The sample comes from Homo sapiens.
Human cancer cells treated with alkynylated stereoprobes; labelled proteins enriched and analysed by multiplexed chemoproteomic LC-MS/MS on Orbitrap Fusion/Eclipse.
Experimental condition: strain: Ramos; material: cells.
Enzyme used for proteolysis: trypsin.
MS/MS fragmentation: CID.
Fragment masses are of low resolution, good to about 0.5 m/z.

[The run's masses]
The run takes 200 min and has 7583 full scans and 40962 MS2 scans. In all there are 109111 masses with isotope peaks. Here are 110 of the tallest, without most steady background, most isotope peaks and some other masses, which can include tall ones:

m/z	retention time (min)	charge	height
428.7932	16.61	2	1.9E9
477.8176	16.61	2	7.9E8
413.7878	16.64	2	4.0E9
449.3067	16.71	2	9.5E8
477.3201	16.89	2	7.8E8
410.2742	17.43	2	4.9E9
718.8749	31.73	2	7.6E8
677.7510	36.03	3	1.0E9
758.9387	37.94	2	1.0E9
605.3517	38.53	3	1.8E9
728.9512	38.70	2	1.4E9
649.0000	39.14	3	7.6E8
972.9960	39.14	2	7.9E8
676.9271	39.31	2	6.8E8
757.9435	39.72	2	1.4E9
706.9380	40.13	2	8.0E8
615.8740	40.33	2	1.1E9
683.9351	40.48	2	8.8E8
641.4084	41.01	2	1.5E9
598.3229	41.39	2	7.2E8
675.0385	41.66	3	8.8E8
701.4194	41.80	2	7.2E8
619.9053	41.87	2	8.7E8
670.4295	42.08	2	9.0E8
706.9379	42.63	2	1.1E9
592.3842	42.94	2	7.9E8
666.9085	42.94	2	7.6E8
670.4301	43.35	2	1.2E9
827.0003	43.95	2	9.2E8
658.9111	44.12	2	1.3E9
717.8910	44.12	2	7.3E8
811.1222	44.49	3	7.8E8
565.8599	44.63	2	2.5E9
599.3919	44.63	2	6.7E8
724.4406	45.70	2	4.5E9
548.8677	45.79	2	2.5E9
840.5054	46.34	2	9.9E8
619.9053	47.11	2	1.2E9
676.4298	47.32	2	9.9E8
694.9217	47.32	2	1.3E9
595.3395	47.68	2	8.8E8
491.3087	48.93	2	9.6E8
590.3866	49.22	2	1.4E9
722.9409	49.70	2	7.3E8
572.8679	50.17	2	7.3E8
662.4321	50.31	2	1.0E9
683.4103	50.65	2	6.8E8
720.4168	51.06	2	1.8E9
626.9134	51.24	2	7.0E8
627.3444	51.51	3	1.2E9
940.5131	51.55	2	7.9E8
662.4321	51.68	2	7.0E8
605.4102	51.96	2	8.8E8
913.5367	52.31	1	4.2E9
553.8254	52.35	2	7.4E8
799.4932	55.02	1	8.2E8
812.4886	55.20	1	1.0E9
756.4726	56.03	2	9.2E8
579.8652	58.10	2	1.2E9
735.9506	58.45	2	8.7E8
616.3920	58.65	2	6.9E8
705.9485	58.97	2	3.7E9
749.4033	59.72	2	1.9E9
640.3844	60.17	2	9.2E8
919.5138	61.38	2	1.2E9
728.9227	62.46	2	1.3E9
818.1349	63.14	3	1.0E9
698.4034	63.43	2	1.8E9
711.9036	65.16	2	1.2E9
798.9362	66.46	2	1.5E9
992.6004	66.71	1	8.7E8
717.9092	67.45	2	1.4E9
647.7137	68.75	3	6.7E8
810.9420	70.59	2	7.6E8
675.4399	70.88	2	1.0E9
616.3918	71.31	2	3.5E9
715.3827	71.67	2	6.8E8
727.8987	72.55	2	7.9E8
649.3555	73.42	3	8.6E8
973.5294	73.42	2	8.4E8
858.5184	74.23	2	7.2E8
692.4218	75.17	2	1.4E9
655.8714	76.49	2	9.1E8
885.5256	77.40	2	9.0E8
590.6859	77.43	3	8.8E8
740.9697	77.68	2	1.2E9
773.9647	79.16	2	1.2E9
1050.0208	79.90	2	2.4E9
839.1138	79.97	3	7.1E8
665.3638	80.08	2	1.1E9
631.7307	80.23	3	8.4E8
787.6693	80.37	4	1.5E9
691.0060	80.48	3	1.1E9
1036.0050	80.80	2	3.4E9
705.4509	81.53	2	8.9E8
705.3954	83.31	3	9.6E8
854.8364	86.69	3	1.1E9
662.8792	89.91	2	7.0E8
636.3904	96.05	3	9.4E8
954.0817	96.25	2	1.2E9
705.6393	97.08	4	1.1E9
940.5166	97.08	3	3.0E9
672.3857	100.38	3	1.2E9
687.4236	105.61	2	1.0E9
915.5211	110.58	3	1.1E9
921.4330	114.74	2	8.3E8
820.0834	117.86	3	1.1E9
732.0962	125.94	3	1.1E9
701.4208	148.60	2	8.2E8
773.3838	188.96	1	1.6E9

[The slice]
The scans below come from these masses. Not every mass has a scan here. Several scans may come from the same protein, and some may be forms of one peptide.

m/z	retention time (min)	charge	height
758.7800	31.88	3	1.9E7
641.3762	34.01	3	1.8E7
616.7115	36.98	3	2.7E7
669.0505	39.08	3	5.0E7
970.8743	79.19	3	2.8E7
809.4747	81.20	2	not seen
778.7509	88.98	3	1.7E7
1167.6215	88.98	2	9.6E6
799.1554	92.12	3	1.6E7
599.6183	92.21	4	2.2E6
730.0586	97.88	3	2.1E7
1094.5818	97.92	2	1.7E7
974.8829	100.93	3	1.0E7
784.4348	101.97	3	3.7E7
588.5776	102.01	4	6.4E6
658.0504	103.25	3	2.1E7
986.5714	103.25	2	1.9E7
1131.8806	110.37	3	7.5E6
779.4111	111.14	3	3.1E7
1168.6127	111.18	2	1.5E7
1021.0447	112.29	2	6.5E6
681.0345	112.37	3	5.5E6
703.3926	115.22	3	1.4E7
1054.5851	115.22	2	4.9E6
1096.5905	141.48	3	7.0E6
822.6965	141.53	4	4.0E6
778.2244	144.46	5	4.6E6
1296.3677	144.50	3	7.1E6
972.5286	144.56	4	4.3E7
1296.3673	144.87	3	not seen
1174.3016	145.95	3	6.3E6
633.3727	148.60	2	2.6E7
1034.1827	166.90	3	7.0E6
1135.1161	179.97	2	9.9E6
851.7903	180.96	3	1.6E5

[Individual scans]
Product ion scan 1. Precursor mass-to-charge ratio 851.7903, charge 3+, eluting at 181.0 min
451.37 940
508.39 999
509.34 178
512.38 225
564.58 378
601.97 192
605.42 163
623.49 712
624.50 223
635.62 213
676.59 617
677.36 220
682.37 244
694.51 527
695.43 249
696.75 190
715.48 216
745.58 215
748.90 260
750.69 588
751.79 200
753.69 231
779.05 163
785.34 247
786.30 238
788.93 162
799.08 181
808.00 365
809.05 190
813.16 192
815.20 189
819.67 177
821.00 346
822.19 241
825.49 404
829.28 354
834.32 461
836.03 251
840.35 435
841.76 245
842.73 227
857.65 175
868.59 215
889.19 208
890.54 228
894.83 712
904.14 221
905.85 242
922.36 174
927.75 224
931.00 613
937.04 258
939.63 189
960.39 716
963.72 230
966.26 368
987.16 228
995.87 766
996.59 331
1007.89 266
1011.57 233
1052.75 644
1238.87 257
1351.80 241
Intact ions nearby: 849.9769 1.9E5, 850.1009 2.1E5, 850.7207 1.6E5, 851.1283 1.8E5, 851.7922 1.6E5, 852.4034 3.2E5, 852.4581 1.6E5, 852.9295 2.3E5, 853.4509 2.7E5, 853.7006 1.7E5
Best hit: DPSLVVAGEALDALFDVFADGK[TMTpro] [99%]
Annotated peaks: {"451.37": "y1", "508.39": "y2", "509.34": "y2 M+1", "512.38": "b5", "601.97": "y8^2", "605.42": "y3-H2O", "623.49": "y3", "624.50": "y3 M+1", "676.59": "b14^2", "682.37": "b7", "694.51": "y4", "695.43": "y4 M+1", "868.59": "b9", "927.75": "y15-H2O^2", "939.63": "b10", "966.26": "b19^2", "1238.87": "b13", "1351.80": "b14"}

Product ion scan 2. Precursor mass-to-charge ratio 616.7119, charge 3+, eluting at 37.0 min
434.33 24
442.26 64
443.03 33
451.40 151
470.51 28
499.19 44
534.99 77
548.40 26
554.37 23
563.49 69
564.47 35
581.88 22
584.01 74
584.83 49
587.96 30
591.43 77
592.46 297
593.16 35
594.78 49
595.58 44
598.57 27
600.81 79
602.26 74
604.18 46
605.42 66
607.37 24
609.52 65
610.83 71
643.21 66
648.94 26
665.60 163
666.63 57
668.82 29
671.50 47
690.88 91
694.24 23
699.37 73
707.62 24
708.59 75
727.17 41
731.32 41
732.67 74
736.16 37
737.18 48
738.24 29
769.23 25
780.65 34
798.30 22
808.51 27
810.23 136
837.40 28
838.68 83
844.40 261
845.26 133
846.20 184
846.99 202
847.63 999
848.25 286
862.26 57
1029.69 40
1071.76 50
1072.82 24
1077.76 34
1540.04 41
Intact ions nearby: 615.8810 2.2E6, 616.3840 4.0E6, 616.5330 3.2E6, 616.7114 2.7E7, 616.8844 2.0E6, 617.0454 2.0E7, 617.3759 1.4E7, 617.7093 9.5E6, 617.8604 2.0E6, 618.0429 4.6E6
Best hit: [TMTpro]-AK[TMTpro]MEDTLK[TMTpro] [99%]
Annotated peaks: {"434.33": "y1-NH3", "451.40": "y1", "534.99": "b4^2", "592.46": "b5^2", "665.60": "y3", "666.63": "y3 M+1", "690.88": "b7-NH3^2 or b7-H2O^2", "699.37": "b7^2", "737.18": "y7^2", "808.51": "b2"}

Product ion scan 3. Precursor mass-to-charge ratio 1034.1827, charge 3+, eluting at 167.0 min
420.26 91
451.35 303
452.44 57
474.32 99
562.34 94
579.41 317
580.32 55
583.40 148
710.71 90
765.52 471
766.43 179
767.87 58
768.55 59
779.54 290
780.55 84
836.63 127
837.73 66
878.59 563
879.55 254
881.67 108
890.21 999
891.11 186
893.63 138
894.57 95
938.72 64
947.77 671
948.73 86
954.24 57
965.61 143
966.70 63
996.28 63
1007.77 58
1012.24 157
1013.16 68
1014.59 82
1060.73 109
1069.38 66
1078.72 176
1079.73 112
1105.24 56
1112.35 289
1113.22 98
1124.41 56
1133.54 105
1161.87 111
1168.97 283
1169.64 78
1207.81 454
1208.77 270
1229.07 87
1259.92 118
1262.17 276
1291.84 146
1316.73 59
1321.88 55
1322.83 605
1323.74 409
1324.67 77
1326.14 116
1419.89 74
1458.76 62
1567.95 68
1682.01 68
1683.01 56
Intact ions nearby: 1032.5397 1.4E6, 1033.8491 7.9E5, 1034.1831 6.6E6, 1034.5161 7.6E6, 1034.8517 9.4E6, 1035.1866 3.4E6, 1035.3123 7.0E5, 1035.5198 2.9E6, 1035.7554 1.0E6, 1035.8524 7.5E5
Best hit: unknown

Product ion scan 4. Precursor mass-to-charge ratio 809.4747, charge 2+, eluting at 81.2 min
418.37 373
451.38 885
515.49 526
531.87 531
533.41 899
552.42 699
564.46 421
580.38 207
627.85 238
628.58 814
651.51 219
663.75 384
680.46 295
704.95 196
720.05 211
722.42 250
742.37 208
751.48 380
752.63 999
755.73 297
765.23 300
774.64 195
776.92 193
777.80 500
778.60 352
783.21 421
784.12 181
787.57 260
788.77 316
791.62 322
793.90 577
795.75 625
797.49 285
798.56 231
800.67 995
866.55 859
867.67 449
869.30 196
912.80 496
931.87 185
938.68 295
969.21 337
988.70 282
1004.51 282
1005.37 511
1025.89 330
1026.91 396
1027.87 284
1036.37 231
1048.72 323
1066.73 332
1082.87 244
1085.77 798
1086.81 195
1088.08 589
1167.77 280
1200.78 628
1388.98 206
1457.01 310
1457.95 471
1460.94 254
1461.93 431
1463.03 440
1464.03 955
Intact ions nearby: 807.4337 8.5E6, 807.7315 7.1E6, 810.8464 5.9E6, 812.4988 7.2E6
Best hit: [TMTpro]-IDFADTVTK[TMTpro] [99%]
Annotated peaks: {"418.37": "b1", "451.38": "y1", "515.49": "b2-H2O", "533.41": "b2", "552.42": "y2", "651.51": "y3", "680.46": "b3", "751.48": "b4", "752.63": "y4", "800.67": "p-H2O^2", "866.55": "b5", "938.68": "y6", "1066.73": "b7", "1085.77": "y7", "1086.81": "y7 M+1", "1167.77": "b8", "1200.78": "y8"}

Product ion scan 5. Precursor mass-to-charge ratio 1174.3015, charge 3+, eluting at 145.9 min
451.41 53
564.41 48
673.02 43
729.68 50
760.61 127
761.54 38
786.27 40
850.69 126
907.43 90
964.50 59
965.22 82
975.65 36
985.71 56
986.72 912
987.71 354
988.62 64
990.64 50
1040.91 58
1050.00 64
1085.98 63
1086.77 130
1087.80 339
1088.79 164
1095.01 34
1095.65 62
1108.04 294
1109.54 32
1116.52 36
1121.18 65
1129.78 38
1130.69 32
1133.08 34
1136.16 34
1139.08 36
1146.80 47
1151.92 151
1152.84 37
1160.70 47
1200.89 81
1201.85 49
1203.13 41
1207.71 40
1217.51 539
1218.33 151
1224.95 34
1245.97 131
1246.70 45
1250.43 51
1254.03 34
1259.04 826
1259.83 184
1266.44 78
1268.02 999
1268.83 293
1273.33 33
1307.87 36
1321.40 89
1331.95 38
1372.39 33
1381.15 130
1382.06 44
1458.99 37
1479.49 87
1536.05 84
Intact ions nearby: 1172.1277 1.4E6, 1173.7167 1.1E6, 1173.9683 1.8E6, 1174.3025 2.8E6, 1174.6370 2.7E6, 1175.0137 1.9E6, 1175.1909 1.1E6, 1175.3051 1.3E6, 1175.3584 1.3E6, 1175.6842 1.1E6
Best hit: [TMTpro]-QHFIQ[Deamidated]EEQILEIDC[Carbamidomethyl]TMLTPEPVLK[TMTpro] [35%]; alternatively [TMTpro]-Q[Deamidated]HFIQEEQILEIDC[Carbamidomethyl]TMLTPEPVLK[TMTpro] [25%]; alternatively [TMTpro]-QHFIQEEQILEIDC[Carbamidomethyl]TMLTPEPVLK[TMTpro] selected as M+1 [25%]; alternatively [TMTpro]-QHFIQEEQ[Deamidated]ILEIDC[Carbamidomethyl]TMLTPEPVLK[TMTpro] [10%]
Annotated peaks for the first candidate: {"451.41": "y1", "564.41": "y2", "760.61": "y4", "761.54": "y4 M+1", "907.43": "b12^2", "965.22": "b13^2", "975.65": "y14^2", "986.72": "y6", "987.71": "y6 M+1", "1086.77": "b15-H2O^2", "1087.80": "y7", "1095.65": "b15^2", "1200.89": "y8", "1201.85": "y8 M+1", "1217.51": "y18^2 or b17^2", "1268.02": "b18^2", "1331.95": "y9", "1381.15": "b20^2", "1458.99": "b9", "1479.49": "b22^2", "1536.05": "b23^2 or y23-H2O^2"}

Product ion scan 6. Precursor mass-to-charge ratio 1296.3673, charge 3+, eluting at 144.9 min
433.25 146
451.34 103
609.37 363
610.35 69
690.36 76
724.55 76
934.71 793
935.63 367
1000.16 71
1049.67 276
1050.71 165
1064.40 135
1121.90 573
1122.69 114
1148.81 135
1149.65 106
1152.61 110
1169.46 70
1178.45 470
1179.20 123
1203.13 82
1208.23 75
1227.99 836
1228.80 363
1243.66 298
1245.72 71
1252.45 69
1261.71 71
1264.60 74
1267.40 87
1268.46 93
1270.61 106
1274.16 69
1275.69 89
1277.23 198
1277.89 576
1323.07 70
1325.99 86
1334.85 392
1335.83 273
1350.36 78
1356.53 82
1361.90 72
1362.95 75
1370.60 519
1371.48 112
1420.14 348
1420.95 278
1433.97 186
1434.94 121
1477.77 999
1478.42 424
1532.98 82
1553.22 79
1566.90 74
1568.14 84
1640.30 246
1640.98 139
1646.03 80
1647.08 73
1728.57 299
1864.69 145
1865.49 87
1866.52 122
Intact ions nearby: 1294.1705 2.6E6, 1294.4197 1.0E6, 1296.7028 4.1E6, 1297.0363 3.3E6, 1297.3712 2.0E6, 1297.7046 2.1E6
Best hit: [TMTpro]-QPC[Carbamidomethyl]PSQYSAIK[TMTpro]EEDLVVWVDPLDGTK[TMTpro] [99%]
Annotated peaks: {"433.25": "b1", "451.34": "y1", "609.37": "y3", "610.35": "y3 M+1", "690.36": "b3", "724.55": "y4", "934.71": "y6", "935.63": "y6 M+1", "1049.67": "y7", "1050.71": "y7 M+1", "1064.40": "b13^2", "1121.90": "b14^2", "1148.81": "y8", "1149.65": "y8 M+1", "1152.61": "y25^3", "1169.46": "b15-H2O^2", "1178.45": "b15^2", "1227.99": "b16^2", "1252.45": "b8", "1268.46": "b17-H2O^2", "1277.23": "b17^2", "1334.85": "y9", "1335.83": "y9 M+1", "1370.60": "b18^2", "1420.14": "b19^2", "1433.97": "y10", "1434.94": "y10 M+1", "1477.77": "b20^2", "1532.98": "y11", "1640.30": "b23^2", "1646.03": "y12", "1647.08": "y12 M+1"}

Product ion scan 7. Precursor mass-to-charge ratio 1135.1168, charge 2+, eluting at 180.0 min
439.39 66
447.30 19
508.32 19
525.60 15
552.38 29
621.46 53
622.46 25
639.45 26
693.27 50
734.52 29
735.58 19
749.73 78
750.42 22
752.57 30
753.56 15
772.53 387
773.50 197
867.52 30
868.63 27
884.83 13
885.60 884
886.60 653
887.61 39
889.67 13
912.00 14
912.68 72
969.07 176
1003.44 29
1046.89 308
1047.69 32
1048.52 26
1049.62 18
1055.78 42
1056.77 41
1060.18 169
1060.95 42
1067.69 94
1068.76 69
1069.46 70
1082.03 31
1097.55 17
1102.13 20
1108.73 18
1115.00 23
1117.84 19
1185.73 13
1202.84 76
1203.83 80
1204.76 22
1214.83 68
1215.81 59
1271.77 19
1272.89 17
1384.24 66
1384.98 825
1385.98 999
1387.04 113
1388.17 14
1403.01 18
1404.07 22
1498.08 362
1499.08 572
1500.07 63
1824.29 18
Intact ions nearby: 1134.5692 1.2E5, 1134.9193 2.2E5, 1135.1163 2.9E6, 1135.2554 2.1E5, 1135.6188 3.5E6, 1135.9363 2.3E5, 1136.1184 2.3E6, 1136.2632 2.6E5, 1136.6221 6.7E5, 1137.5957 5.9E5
Best hit: [TMTpro]-SSTDTASIFGIIPDIISLD [90%]
Annotated peaks: {"447.30": "y4", "552.38": "a3", "772.53": "y7", "773.50": "y7 M+1", "885.60": "y8", "1055.78": "y10", "1067.69": "b8", "1068.76": "b8 M+1", "1202.84": "y11", "1214.83": "b9", "1215.81": "b9 M+1", "1271.77": "b10", "1272.89": "b10 M+1", "1384.98": "b11", "1498.08": "b12"}

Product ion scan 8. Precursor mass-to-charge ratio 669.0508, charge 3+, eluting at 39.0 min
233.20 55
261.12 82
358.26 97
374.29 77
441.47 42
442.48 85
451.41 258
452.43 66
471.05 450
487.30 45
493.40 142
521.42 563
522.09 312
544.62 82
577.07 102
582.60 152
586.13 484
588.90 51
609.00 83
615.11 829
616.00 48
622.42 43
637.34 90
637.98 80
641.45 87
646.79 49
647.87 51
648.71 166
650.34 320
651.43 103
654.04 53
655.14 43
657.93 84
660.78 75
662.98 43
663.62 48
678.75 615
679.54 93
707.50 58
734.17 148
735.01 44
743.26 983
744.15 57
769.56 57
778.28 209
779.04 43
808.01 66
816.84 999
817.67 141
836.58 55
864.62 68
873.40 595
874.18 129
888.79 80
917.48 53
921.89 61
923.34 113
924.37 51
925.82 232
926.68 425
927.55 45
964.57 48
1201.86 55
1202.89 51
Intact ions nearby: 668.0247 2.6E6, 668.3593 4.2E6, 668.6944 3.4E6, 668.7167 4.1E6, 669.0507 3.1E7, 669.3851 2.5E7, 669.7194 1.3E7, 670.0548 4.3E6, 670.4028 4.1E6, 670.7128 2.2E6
Best hit: YPLFEGQETGK[TMTpro]K[TMTpro] [99%]
Annotated peaks: {"233.20": "a2", "261.12": "b2", "374.29": "b3", "442.48": "y2^2", "451.41": "y1", "452.43": "y1 M+1", "471.05": "y3^2", "493.40": "a4", "521.42": "b4", "582.60": "y10^3", "586.13": "y5^2", "615.11": "y11^3", "622.42": "a5", "650.34": "b5 or y6^2", "678.75": "y7^2", "707.50": "b6", "734.17": "y8-H2O^2", "743.26": "y8^2", "778.28": "b11^2", "816.84": "y9^2", "873.40": "y10^2", "921.89": "y11^2", "964.57": "b8"}

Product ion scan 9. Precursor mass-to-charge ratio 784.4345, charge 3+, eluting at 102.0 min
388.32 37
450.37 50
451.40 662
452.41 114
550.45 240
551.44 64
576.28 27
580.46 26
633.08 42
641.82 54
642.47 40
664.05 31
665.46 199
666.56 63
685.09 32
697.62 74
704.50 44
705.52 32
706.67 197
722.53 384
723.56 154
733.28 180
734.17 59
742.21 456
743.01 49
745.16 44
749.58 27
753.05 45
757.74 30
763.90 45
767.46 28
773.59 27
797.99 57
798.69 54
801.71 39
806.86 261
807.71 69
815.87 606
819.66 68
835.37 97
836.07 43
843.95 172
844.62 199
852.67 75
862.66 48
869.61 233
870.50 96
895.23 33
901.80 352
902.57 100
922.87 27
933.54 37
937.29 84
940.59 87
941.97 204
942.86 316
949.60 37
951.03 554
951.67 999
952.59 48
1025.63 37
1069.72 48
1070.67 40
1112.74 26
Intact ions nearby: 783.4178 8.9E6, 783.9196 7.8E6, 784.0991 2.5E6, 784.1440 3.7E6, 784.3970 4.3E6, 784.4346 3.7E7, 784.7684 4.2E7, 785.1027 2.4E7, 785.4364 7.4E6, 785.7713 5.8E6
Best hit: DK[TMTpro]NSIYSGLEAFGDVK[TMTpro] [99%]
Annotated peaks: {"451.40": "y1", "452.41": "y1 M+1", "550.45": "y2", "551.44": "y2 M+1", "664.05": "y10^2", "665.46": "y3", "666.56": "y3 M+1", "704.50": "y4-H2O", "706.67": "b10^2", "722.53": "y4", "723.56": "y4 M+1", "742.21": "b11^2", "749.58": "b4", "815.87": "b12^2", "843.95": "b13^2", "862.66": "b5", "869.61": "y5", "870.50": "y5 M+1", "901.80": "b14^2", "940.59": "y6", "941.97": "b15-H2O^2", "951.03": "b15^2", "1025.63": "b6", "1069.72": "y7", "1070.67": "y7 M+1", "1112.74": "b7"}

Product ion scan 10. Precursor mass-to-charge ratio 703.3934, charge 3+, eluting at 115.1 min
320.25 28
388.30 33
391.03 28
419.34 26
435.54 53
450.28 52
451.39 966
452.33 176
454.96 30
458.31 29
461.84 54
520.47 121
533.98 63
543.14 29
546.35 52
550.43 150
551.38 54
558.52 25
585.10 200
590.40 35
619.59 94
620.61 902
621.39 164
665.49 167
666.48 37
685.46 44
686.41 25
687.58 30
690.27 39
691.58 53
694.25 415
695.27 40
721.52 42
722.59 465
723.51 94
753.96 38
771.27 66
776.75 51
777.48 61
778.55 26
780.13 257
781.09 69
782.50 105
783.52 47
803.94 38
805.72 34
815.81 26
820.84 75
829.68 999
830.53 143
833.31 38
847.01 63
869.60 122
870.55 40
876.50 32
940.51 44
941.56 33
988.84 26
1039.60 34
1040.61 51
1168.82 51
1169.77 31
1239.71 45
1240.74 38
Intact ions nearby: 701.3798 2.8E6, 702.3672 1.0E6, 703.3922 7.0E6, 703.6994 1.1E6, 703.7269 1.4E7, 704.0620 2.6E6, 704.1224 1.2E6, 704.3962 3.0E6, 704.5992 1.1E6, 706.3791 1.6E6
Against scan 9, this peptide measures about 243.12 Da lighter. Shared peaks include that scan's y1, y2, y3 and y5. Moved by the same mass, divided by the ion's charge: scan 9's b5 to 619.59 (b3 here), b6 to 782.50 (b4 here), b10^2 to 585.10 (b8^2 here), b12^2 to 694.25 (b10^2 here), b14^2 to 780.13 (b12^2 here).
Best hit: [TMTpro]-NSIYSGLEAFGDVK[TMTpro] [99%]
Annotated peaks: {"419.34": "b1", "451.39": "y1", "452.33": "y1 M+1", "520.47": "b7^2", "550.43": "y2", "551.38": "y2 M+1", "585.10": "b8^2", "619.59": "b3", "620.61": "y9^2 or b9^2", "665.49": "y3", "666.48": "y3 M+1", "694.25": "b10^2", "722.59": "y4 or b11^2", "780.13": "b12^2", "782.50": "b4", "783.52": "b4 M+1", "829.68": "b13^2", "869.60": "y5", "870.55": "y5 M+1", "1039.60": "b7", "1168.82": "b8", "1169.77": "b8 M+1"}

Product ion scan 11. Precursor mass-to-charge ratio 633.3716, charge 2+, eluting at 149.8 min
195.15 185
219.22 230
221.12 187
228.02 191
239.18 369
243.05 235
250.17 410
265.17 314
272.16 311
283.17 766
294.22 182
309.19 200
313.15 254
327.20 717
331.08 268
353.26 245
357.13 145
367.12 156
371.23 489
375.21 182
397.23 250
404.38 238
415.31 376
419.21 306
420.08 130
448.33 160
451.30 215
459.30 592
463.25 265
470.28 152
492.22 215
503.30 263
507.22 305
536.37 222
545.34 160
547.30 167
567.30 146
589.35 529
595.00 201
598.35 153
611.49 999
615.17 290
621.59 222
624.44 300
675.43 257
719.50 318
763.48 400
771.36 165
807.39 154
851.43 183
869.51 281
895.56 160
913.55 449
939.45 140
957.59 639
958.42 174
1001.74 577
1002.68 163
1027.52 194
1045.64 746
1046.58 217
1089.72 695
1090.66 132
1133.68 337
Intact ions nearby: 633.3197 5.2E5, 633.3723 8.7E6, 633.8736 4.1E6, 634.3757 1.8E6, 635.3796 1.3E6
Best hit: no confident match

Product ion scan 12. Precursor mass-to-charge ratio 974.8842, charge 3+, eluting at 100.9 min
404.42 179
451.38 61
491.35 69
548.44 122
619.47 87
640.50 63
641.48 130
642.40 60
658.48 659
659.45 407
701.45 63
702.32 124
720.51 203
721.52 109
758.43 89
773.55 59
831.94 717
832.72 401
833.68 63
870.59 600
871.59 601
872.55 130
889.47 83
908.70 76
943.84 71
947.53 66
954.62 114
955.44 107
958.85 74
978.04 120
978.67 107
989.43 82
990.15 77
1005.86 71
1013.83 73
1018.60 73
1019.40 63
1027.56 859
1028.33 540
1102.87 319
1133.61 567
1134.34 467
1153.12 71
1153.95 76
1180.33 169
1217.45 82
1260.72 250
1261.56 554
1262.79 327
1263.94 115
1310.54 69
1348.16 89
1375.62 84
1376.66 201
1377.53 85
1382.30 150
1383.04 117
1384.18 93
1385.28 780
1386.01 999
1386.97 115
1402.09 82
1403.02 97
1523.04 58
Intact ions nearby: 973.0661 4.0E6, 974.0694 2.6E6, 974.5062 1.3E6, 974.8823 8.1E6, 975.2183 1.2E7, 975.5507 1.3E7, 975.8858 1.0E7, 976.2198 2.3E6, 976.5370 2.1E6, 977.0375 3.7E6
Best hit: [TMTpro]-VSQTPESLDFLK[TMTpro]VPDQGAAGVR [99%]
Annotated peaks: {"404.42": "b1", "491.35": "b2", "619.47": "b3", "640.50": "y7-H2O", "641.48": "y7-NH3", "642.40": "y7-NH3 M+1", "658.48": "y7", "701.45": "y11^2", "720.51": "b4", "721.52": "b4 M+1", "758.43": "y12^2", "773.55": "y8", "831.94": "y13^2", "870.59": "y9", "889.47": "y14^2", "978.04": "b12^2", "989.43": "y16^2", "1027.56": "b13^2", "1133.61": "b15^2", "1261.56": "b18^2"}

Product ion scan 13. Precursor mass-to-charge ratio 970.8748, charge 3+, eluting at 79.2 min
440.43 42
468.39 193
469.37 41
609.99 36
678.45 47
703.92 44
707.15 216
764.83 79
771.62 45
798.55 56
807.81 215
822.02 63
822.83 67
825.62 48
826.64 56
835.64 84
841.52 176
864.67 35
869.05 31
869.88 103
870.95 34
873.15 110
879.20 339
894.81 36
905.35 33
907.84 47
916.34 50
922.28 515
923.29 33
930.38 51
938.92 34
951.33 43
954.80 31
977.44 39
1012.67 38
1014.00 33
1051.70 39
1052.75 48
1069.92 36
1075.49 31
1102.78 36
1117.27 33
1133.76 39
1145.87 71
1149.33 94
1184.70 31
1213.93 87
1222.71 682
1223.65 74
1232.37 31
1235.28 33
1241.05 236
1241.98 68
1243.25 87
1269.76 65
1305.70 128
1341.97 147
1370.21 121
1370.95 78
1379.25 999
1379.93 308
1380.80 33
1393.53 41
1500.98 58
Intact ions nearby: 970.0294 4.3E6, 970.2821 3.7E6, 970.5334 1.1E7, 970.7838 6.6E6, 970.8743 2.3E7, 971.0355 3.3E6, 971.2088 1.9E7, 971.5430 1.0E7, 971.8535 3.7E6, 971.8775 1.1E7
Best hit: [TMTpro]-YPLFEGQETGK[TMTpro]K[TMTpro]ETIEE [90%]
Annotated peaks: {"468.39": "b1", "469.37": "b1 M+1", "678.45": "b3", "771.62": "y8^2", "807.81": "b13^3", "822.02": "y9^2", "825.62": "b4", "841.52": "b14^3", "879.20": "b15^3", "922.28": "b16^3", "1052.75": "y6", "1117.27": "y14^2"}

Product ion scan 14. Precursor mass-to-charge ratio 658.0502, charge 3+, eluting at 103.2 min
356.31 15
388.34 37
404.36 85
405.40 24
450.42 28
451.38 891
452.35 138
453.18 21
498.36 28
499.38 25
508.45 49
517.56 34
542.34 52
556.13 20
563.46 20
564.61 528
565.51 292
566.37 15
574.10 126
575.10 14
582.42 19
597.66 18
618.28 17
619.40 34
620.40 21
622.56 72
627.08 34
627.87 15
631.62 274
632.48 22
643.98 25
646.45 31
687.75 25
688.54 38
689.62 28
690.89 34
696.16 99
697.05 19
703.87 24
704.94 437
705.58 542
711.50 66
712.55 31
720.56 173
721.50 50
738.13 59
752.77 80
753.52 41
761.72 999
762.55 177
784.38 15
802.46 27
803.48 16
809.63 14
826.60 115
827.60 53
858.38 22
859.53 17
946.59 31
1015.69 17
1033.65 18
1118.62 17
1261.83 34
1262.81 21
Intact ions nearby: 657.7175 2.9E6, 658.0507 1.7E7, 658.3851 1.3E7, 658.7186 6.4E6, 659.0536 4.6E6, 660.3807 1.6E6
Relative to scan 12, this peptide measures about 950.50 Da lighter. The peaks in common include scan 12's b1, b3 and b4.
Best hit: [TMTpro]-VSQTPESLDFLK[TMTpro] [99%]
Annotated peaks: {"404.36": "b1", "405.40": "b1 M+1", "451.38": "y1", "452.35": "y1 M+1", "508.45": "b7-H2O^2", "517.56": "b7^2", "564.61": "y2", "574.10": "b8^2", "619.40": "b3", "627.08": "y8^2", "631.62": "b9^2", "696.16": "b10-H2O^2", "704.94": "b10^2", "711.50": "y3", "712.55": "y3 M+1", "720.56": "b4", "721.50": "b4 M+1", "761.72": "b11^2", "826.60": "y4", "827.60": "y4 M+1", "946.59": "b6", "1033.65": "b7", "1261.83": "b9", "1262.81": "b9 M+1"}

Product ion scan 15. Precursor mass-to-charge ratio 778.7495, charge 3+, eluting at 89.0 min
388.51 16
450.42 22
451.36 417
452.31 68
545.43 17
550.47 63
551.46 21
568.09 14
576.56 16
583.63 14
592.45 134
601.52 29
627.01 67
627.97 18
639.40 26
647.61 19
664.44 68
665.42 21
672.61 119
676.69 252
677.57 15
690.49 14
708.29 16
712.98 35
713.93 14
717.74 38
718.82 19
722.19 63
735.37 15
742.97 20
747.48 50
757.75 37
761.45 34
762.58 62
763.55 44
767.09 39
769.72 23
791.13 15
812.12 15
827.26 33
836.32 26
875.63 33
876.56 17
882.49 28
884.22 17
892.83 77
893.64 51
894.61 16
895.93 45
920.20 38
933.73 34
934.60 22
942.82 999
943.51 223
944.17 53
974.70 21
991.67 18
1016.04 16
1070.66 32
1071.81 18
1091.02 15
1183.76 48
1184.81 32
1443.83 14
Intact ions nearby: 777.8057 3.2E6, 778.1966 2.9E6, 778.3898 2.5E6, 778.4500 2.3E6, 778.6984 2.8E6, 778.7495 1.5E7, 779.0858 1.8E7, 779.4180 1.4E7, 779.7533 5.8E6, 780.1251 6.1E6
Best hit: [TMTpro]-GNYSTDQLC[Carbamidomethyl]VLDNVK[TMTpro] [99%]
Annotated peaks: {"451.36": "y1", "452.31": "y1 M+1", "550.47": "y2", "551.46": "y2 M+1", "592.45": "b8^2", "639.40": "b3", "664.44": "y3", "665.42": "y3 M+1", "672.61": "b9^2", "712.98": "b10-H2O^2", "722.19": "b10^2", "762.58": "y4-NH3", "875.63": "y5-NH3", "876.56": "y5-NH3 M+1", "933.73": "b14-H2O^2", "942.82": "b14^2", "974.70": "y6-NH3", "1070.66": "b7", "1071.81": "b7 M+1", "1183.76": "b8", "1184.81": "b8 M+1"}

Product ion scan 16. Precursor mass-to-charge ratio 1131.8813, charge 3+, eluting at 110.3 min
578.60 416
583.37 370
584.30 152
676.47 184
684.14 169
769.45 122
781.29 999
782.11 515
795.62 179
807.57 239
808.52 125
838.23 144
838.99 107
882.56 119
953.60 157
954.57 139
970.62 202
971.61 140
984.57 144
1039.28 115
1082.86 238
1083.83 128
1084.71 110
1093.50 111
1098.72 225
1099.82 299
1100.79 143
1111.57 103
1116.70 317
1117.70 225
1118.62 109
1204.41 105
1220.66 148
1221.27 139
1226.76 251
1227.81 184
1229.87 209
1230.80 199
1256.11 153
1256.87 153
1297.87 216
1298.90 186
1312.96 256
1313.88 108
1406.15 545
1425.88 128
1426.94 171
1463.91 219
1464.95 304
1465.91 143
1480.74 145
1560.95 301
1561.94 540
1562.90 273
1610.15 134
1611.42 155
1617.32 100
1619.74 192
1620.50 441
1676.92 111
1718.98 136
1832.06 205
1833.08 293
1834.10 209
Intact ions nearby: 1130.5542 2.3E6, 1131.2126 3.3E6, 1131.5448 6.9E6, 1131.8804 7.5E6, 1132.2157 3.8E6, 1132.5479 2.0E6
Best hit: [TMTpro]-EIEMYQGAAQYEN[Deamidated]PPHIYALADNMYR selected as M+1 [70%]; alternatively [TMTpro]-EIEMYQGAAQYENPPHIYALADNMYR selected as M+2 [10%]
Annotated peaks for the first candidate: {"578.60": "b7^2", "583.37": "y4", "584.30": "y4 M+1", "676.47": "b3", "684.14": "y11^2", "769.45": "y6", "781.29": "y13^2", "807.57": "b4", "808.52": "b4 M+1", "882.56": "y7", "953.60": "y8", "970.62": "b5", "971.61": "b5 M+1", "984.57": "y16^2", "1082.86": "b16^2", "1098.72": "b6", "1116.70": "y9", "1117.70": "y9 M+1", "1220.66": "b18^2", "1226.76": "b8", "1227.81": "b8 M+1", "1229.87": "y10", "1230.80": "y10 M+1", "1256.11": "b19^2", "1297.87": "b9", "1298.90": "b9 M+1", "1312.96": "b20^2", "1406.15": "b22^2", "1425.88": "b10", "1463.91": "y12", "1560.95": "y13", "1610.15": "b25^2", "1833.08": "b13", "1834.10": "b13 M+1"}

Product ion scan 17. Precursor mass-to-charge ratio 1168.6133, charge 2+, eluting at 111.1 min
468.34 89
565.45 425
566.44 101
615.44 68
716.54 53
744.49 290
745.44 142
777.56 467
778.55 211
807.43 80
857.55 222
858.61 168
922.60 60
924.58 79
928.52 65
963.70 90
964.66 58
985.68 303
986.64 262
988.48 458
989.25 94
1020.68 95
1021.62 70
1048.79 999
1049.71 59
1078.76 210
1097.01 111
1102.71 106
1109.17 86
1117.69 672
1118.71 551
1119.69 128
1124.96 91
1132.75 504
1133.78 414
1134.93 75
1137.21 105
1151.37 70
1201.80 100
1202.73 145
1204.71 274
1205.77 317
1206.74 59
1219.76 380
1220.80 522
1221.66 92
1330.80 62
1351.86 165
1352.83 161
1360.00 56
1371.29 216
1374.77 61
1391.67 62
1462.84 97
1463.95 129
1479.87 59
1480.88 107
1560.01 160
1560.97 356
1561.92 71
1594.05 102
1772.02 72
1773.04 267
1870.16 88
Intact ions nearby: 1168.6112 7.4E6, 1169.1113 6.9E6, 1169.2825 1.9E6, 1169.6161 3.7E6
Best hit: [TMTpro]-YFEIQFSPGGEPDGGK[TMTpro] [99%]
Annotated peaks: {"468.34": "b1", "565.45": "y3", "566.44": "y3 M+1", "615.44": "b2", "716.54": "a3", "744.49": "b3", "745.44": "b3 M+1", "777.56": "y5", "778.55": "y5 M+1", "857.55": "b4", "963.70": "y7", "964.66": "y7 M+1", "985.68": "b5", "1020.68": "y8", "1021.62": "y8 M+1", "1117.69": "y9", "1118.71": "y9 M+1", "1132.75": "b6", "1133.78": "b6 M+1", "1201.80": "b7-H2O", "1202.73": "b7-NH3", "1204.71": "y10", "1219.76": "b7", "1351.86": "y11", "1352.83": "y11 M+1", "1462.84": "y12-NH3", "1479.87": "y12", "1560.01": "b11", "1772.02": "b13"}

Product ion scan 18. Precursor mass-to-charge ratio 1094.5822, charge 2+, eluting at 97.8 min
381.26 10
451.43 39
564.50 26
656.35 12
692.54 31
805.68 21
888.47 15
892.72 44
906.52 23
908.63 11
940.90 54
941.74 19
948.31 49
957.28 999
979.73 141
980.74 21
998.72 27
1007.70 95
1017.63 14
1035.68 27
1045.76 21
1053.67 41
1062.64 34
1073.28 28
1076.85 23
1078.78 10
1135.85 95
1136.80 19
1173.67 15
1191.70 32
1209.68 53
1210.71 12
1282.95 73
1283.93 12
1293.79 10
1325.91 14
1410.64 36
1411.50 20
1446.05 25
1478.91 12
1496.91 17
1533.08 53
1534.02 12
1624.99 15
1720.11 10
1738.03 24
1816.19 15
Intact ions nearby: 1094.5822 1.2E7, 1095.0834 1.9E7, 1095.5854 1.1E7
Best hit: SSTPPGESYFGVSSLQLK[TMTpro] [99%]
Annotated peaks: {"451.43": "y1", "564.50": "y2", "692.54": "y3", "805.68": "y4", "888.47": "b9-H2O", "892.72": "y5", "906.52": "b9", "948.31": "y15-H2O^2", "957.28": "y15^2", "979.73": "y6", "980.74": "y6 M+1", "998.72": "y16-H2O^2", "1007.70": "y16^2", "1035.68": "b10-H2O", "1053.67": "b10", "1078.78": "y7", "1135.85": "y8", "1136.80": "y8 M+1", "1191.70": "b12-H2O", "1209.68": "b12", "1210.71": "b12 M+1", "1282.95": "y9", "1283.93": "y9 M+1", "1446.05": "y10", "1496.91": "b15", "1533.08": "y11", "1534.02": "y11 M+1", "1738.03": "b17"}

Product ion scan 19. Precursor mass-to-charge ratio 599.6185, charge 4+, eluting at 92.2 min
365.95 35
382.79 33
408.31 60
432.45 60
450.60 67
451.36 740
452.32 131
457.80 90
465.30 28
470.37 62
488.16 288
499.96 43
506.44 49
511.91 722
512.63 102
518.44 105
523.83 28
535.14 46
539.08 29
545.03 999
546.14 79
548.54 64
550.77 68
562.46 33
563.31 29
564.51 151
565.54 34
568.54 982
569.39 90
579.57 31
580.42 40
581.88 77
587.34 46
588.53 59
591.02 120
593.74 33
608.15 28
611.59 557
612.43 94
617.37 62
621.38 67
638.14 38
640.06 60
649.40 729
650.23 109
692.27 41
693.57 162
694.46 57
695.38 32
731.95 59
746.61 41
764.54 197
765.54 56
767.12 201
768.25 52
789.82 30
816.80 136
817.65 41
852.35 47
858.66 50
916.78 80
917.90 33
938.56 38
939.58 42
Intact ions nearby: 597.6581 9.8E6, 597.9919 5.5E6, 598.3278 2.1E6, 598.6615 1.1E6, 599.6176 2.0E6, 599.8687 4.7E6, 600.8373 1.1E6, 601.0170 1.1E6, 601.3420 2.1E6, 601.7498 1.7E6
Best hit: [TMTpro]-APQVDVDK[TMTpro]AVAELK[TMTpro] [90%]
Annotated peaks: {"451.36": "y1", "452.32": "y1 M+1", "457.80": "b6^2", "564.51": "y2", "565.54": "y2 M+1", "693.57": "y3", "694.46": "y3 M+1", "764.54": "y4", "765.54": "y4 M+1", "767.12": "b9^2", "816.80": "b10^2", "916.78": "b12^2"}

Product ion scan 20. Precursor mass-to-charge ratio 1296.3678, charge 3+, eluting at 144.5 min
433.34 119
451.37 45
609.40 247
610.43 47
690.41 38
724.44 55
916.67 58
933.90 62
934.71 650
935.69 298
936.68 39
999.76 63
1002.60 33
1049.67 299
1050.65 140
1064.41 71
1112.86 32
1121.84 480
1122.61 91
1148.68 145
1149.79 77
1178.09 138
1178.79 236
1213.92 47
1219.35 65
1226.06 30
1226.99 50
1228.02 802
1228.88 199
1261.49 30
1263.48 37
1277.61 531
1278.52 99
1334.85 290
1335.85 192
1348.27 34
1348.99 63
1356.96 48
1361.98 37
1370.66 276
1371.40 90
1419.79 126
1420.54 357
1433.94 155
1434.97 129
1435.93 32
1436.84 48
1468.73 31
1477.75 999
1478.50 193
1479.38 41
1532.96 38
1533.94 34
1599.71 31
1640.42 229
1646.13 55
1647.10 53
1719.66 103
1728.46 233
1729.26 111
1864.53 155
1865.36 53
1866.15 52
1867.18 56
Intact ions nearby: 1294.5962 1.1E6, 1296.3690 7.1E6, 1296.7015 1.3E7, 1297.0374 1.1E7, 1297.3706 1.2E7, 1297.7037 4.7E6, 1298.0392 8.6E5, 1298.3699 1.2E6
The same precursor as scan 6 and at about the same time. The peaks in common include scan 6's y4, y6, y7, y8, y9, y10, y11 and y12.
Best hit: [TMTpro]-QPC[Carbamidomethyl]PSQYSAIK[TMTpro]EEDLVVWVDPLDGTK[TMTpro] [99%]
Annotated peaks: {"433.34": "b1", "451.37": "y1", "609.40": "y3", "610.43": "y3 M+1", "690.41": "b3", "724.44": "y4", "916.67": "y6-H2O", "934.71": "y6", "935.69": "y6 M+1", "1002.60": "b6", "1049.67": "y7", "1050.65": "y7 M+1", "1064.41": "b13^2", "1121.84": "b14^2", "1148.68": "y8", "1149.79": "y8 M+1", "1178.09": "b15^2", "1228.02": "b16^2", "1277.61": "b17^2", "1334.85": "y9", "1335.85": "y9 M+1", "1370.66": "b18^2", "1419.79": "b19^2 or b10-NH3", "1433.94": "y10", "1434.97": "y10 M+1", "1436.84": "b10", "1477.75": "b20^2", "1532.96": "y11", "1533.94": "y11 M+1", "1599.71": "y23^2", "1646.13": "y12", "1647.10": "y12 M+1"}

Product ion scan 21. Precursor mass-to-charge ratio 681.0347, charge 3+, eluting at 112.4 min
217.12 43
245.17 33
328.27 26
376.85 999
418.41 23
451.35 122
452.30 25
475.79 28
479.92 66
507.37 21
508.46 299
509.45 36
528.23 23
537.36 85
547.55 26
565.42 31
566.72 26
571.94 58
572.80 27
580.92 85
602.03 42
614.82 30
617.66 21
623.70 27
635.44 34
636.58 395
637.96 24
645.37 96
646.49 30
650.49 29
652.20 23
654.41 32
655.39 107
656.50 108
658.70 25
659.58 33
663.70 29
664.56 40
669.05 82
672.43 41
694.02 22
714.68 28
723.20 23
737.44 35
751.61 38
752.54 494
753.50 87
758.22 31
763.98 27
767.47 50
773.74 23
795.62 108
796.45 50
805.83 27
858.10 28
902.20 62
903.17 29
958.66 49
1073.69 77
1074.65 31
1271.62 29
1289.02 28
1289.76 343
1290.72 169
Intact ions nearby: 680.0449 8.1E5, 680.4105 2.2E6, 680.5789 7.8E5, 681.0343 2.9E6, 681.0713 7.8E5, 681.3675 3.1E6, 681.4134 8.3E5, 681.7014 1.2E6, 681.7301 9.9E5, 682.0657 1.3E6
Best hit: [TMTpro]-LTFEYDSEPFGK[TMTpro] [99%]
Annotated peaks: {"376.85": "y4^2", "418.41": "b1", "451.35": "y1", "452.30": "y1 M+1", "508.46": "y2", "509.45": "y2 M+1", "537.36": "b6^2", "571.94": "b7-H2O^2", "580.92": "b7^2", "636.58": "b8-H2O^2", "645.37": "b8^2", "655.39": "y3", "694.02": "b9^2", "752.54": "y4", "753.50": "y4 M+1", "795.62": "b4", "796.45": "b4 M+1", "958.66": "b5", "1073.69": "b6", "1074.65": "b6 M+1", "1289.76": "b8", "1290.72": "b8 M+1"}

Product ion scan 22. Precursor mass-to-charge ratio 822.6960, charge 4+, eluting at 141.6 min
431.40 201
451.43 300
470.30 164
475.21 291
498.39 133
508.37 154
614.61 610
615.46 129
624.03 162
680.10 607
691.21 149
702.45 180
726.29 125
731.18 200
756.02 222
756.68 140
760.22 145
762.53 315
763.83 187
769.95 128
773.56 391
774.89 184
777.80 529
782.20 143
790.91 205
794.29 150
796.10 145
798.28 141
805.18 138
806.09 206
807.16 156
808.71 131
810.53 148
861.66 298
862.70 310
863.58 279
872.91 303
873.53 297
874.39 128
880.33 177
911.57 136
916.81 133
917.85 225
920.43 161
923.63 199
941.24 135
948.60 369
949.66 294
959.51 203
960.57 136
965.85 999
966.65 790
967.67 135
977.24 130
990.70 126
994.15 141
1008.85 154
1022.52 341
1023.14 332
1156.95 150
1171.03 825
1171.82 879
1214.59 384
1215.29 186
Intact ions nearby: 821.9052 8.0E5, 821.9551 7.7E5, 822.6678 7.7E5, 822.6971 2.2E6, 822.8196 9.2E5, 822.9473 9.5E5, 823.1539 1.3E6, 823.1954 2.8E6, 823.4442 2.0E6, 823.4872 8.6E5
Best hit: [TMTpro]-LVSSAVSPSIIPQEDPSQQFLQQSLER [90%]
Annotated peaks: {"762.53": "b5", "861.66": "b6", "873.53": "y7", "874.39": "y7 M+1", "948.60": "b7", "965.85": "y16^2", "1171.03": "y20^2", "1214.59": "y21^2"}

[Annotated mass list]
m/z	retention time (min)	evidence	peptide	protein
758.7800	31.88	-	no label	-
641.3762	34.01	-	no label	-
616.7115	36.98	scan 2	[TMTpro]-AK[TMTpro]MEDTLK[TMTpro]	GARS1
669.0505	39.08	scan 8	YPLFEGQETGK[TMTpro]K[TMTpro]	GARS1
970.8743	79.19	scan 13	[TMTpro]-YPLFEGQETGK[TMTpro]K[TMTpro]ETIEE	GARS1
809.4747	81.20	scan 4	[TMTpro]-IDFADTVTK[TMTpro]	MYO1E
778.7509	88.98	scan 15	[TMTpro]-GNYSTDQLC[Carbamidomethyl]VLDNVK[TMTpro]	HEATR3
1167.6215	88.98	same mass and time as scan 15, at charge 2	[TMTpro]-GNYSTDQLC[Carbamidomethyl]VLDNVK[TMTpro]	HEATR3
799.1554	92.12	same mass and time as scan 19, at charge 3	[TMTpro]-APQVDVDK[TMTpro]AVAELK[TMTpro]	GARS1
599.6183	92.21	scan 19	[TMTpro]-APQVDVDK[TMTpro]AVAELK[TMTpro]	GARS1
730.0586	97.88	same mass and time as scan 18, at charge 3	SSTPPGESYFGVSSLQLK[TMTpro]	SRRM2
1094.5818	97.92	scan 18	SSTPPGESYFGVSSLQLK[TMTpro]	SRRM2
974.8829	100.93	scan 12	[TMTpro]-VSQTPESLDFLK[TMTpro]VPDQGAAGVR	MYO1E
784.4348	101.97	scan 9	DK[TMTpro]NSIYSGLEAFGDVK[TMTpro]	HMGCS1
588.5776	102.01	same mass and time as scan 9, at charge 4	DK[TMTpro]NSIYSGLEAFGDVK[TMTpro]	HMGCS1
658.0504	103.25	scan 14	[TMTpro]-VSQTPESLDFLK[TMTpro]	MYO1E
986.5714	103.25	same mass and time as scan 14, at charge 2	[TMTpro]-VSQTPESLDFLK[TMTpro]	MYO1E
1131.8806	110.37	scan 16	[TMTpro]-EIEMYQGAAQYEN[Deamidated]PPHIYALADNMYR selected as M+1 (uncertain)	MYO1E, if the peptide is right
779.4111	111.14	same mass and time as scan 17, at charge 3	[TMTpro]-YFEIQFSPGGEPDGGK[TMTpro]	MYO1E
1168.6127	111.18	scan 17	[TMTpro]-YFEIQFSPGGEPDGGK[TMTpro]	MYO1E
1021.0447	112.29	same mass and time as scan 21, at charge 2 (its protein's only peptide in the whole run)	[TMTpro]-LTFEYDSEPFGK[TMTpro]	CRY2 (rests on one peptide)
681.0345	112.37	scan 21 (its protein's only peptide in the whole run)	[TMTpro]-LTFEYDSEPFGK[TMTpro]	CRY2 (rests on one peptide)
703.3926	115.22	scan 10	[TMTpro]-NSIYSGLEAFGDVK[TMTpro]	HMGCS1
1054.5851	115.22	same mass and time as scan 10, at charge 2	[TMTpro]-NSIYSGLEAFGDVK[TMTpro]	HMGCS1
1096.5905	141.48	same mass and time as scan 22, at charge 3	[TMTpro]-LVSSAVSPSIIPQEDPSQQFLQQSLER	INTS4
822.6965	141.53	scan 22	[TMTpro]-LVSSAVSPSIIPQEDPSQQFLQQSLER	INTS4
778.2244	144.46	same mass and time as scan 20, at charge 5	[TMTpro]-QPC[Carbamidomethyl]PSQYSAIK[TMTpro]EEDLVVWVDPLDGTK[TMTpro]	BPNT1
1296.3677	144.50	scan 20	[TMTpro]-QPC[Carbamidomethyl]PSQYSAIK[TMTpro]EEDLVVWVDPLDGTK[TMTpro]	BPNT1
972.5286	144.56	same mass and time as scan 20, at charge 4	[TMTpro]-QPC[Carbamidomethyl]PSQYSAIK[TMTpro]EEDLVVWVDPLDGTK[TMTpro]	BPNT1
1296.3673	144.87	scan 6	[TMTpro]-QPC[Carbamidomethyl]PSQYSAIK[TMTpro]EEDLVVWVDPLDGTK[TMTpro]	BPNT1
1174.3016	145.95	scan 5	[TMTpro]-QHFIQ[Deamidated]EEQILEIDC[Carbamidomethyl]TMLTPEPVLK[TMTpro] (modification uncertain)	GARS1
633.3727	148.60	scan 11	no label	-
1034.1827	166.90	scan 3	no label	-
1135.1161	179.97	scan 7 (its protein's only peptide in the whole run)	[TMTpro]-SSTDTASIFGIIPDIISLD	PIAS1 (rests on one peptide)
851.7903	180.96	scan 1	DPSLVVAGEALDALFDVFADGK[TMTpro]	HEATR3

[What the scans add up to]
- Scans 1 and 15: 2 peptides of HEAT repeat-containing protein 3 (HEATR3, Q7Z4Q2). These scans cover residues 594-615 and 647-661 of its 680 residues.
- Scans 2, 5, 8, 13 and 19: 5 peptides of Glycine--tRNA ligase (GARS1, P41250). These scans cover residues 86-99, 122-129, 167-190 and 723-739 of its 739 residues.
- Scans 4, 12, 14 and 17: 4 peptides of Unconventional myosin-Ie (MYO1E, Q12965). These scans cover residues 173-188, 764-772 and 1008-1029 of its 1108 residues. Scan 16 may belong here too.
- Scans 9 and 10: 2 peptides of Hydroxymethylglutaryl-CoA synthase, cytoplasmic (HMGCS1, Q01581). These scans cover residues 290-305 of its 520 residues.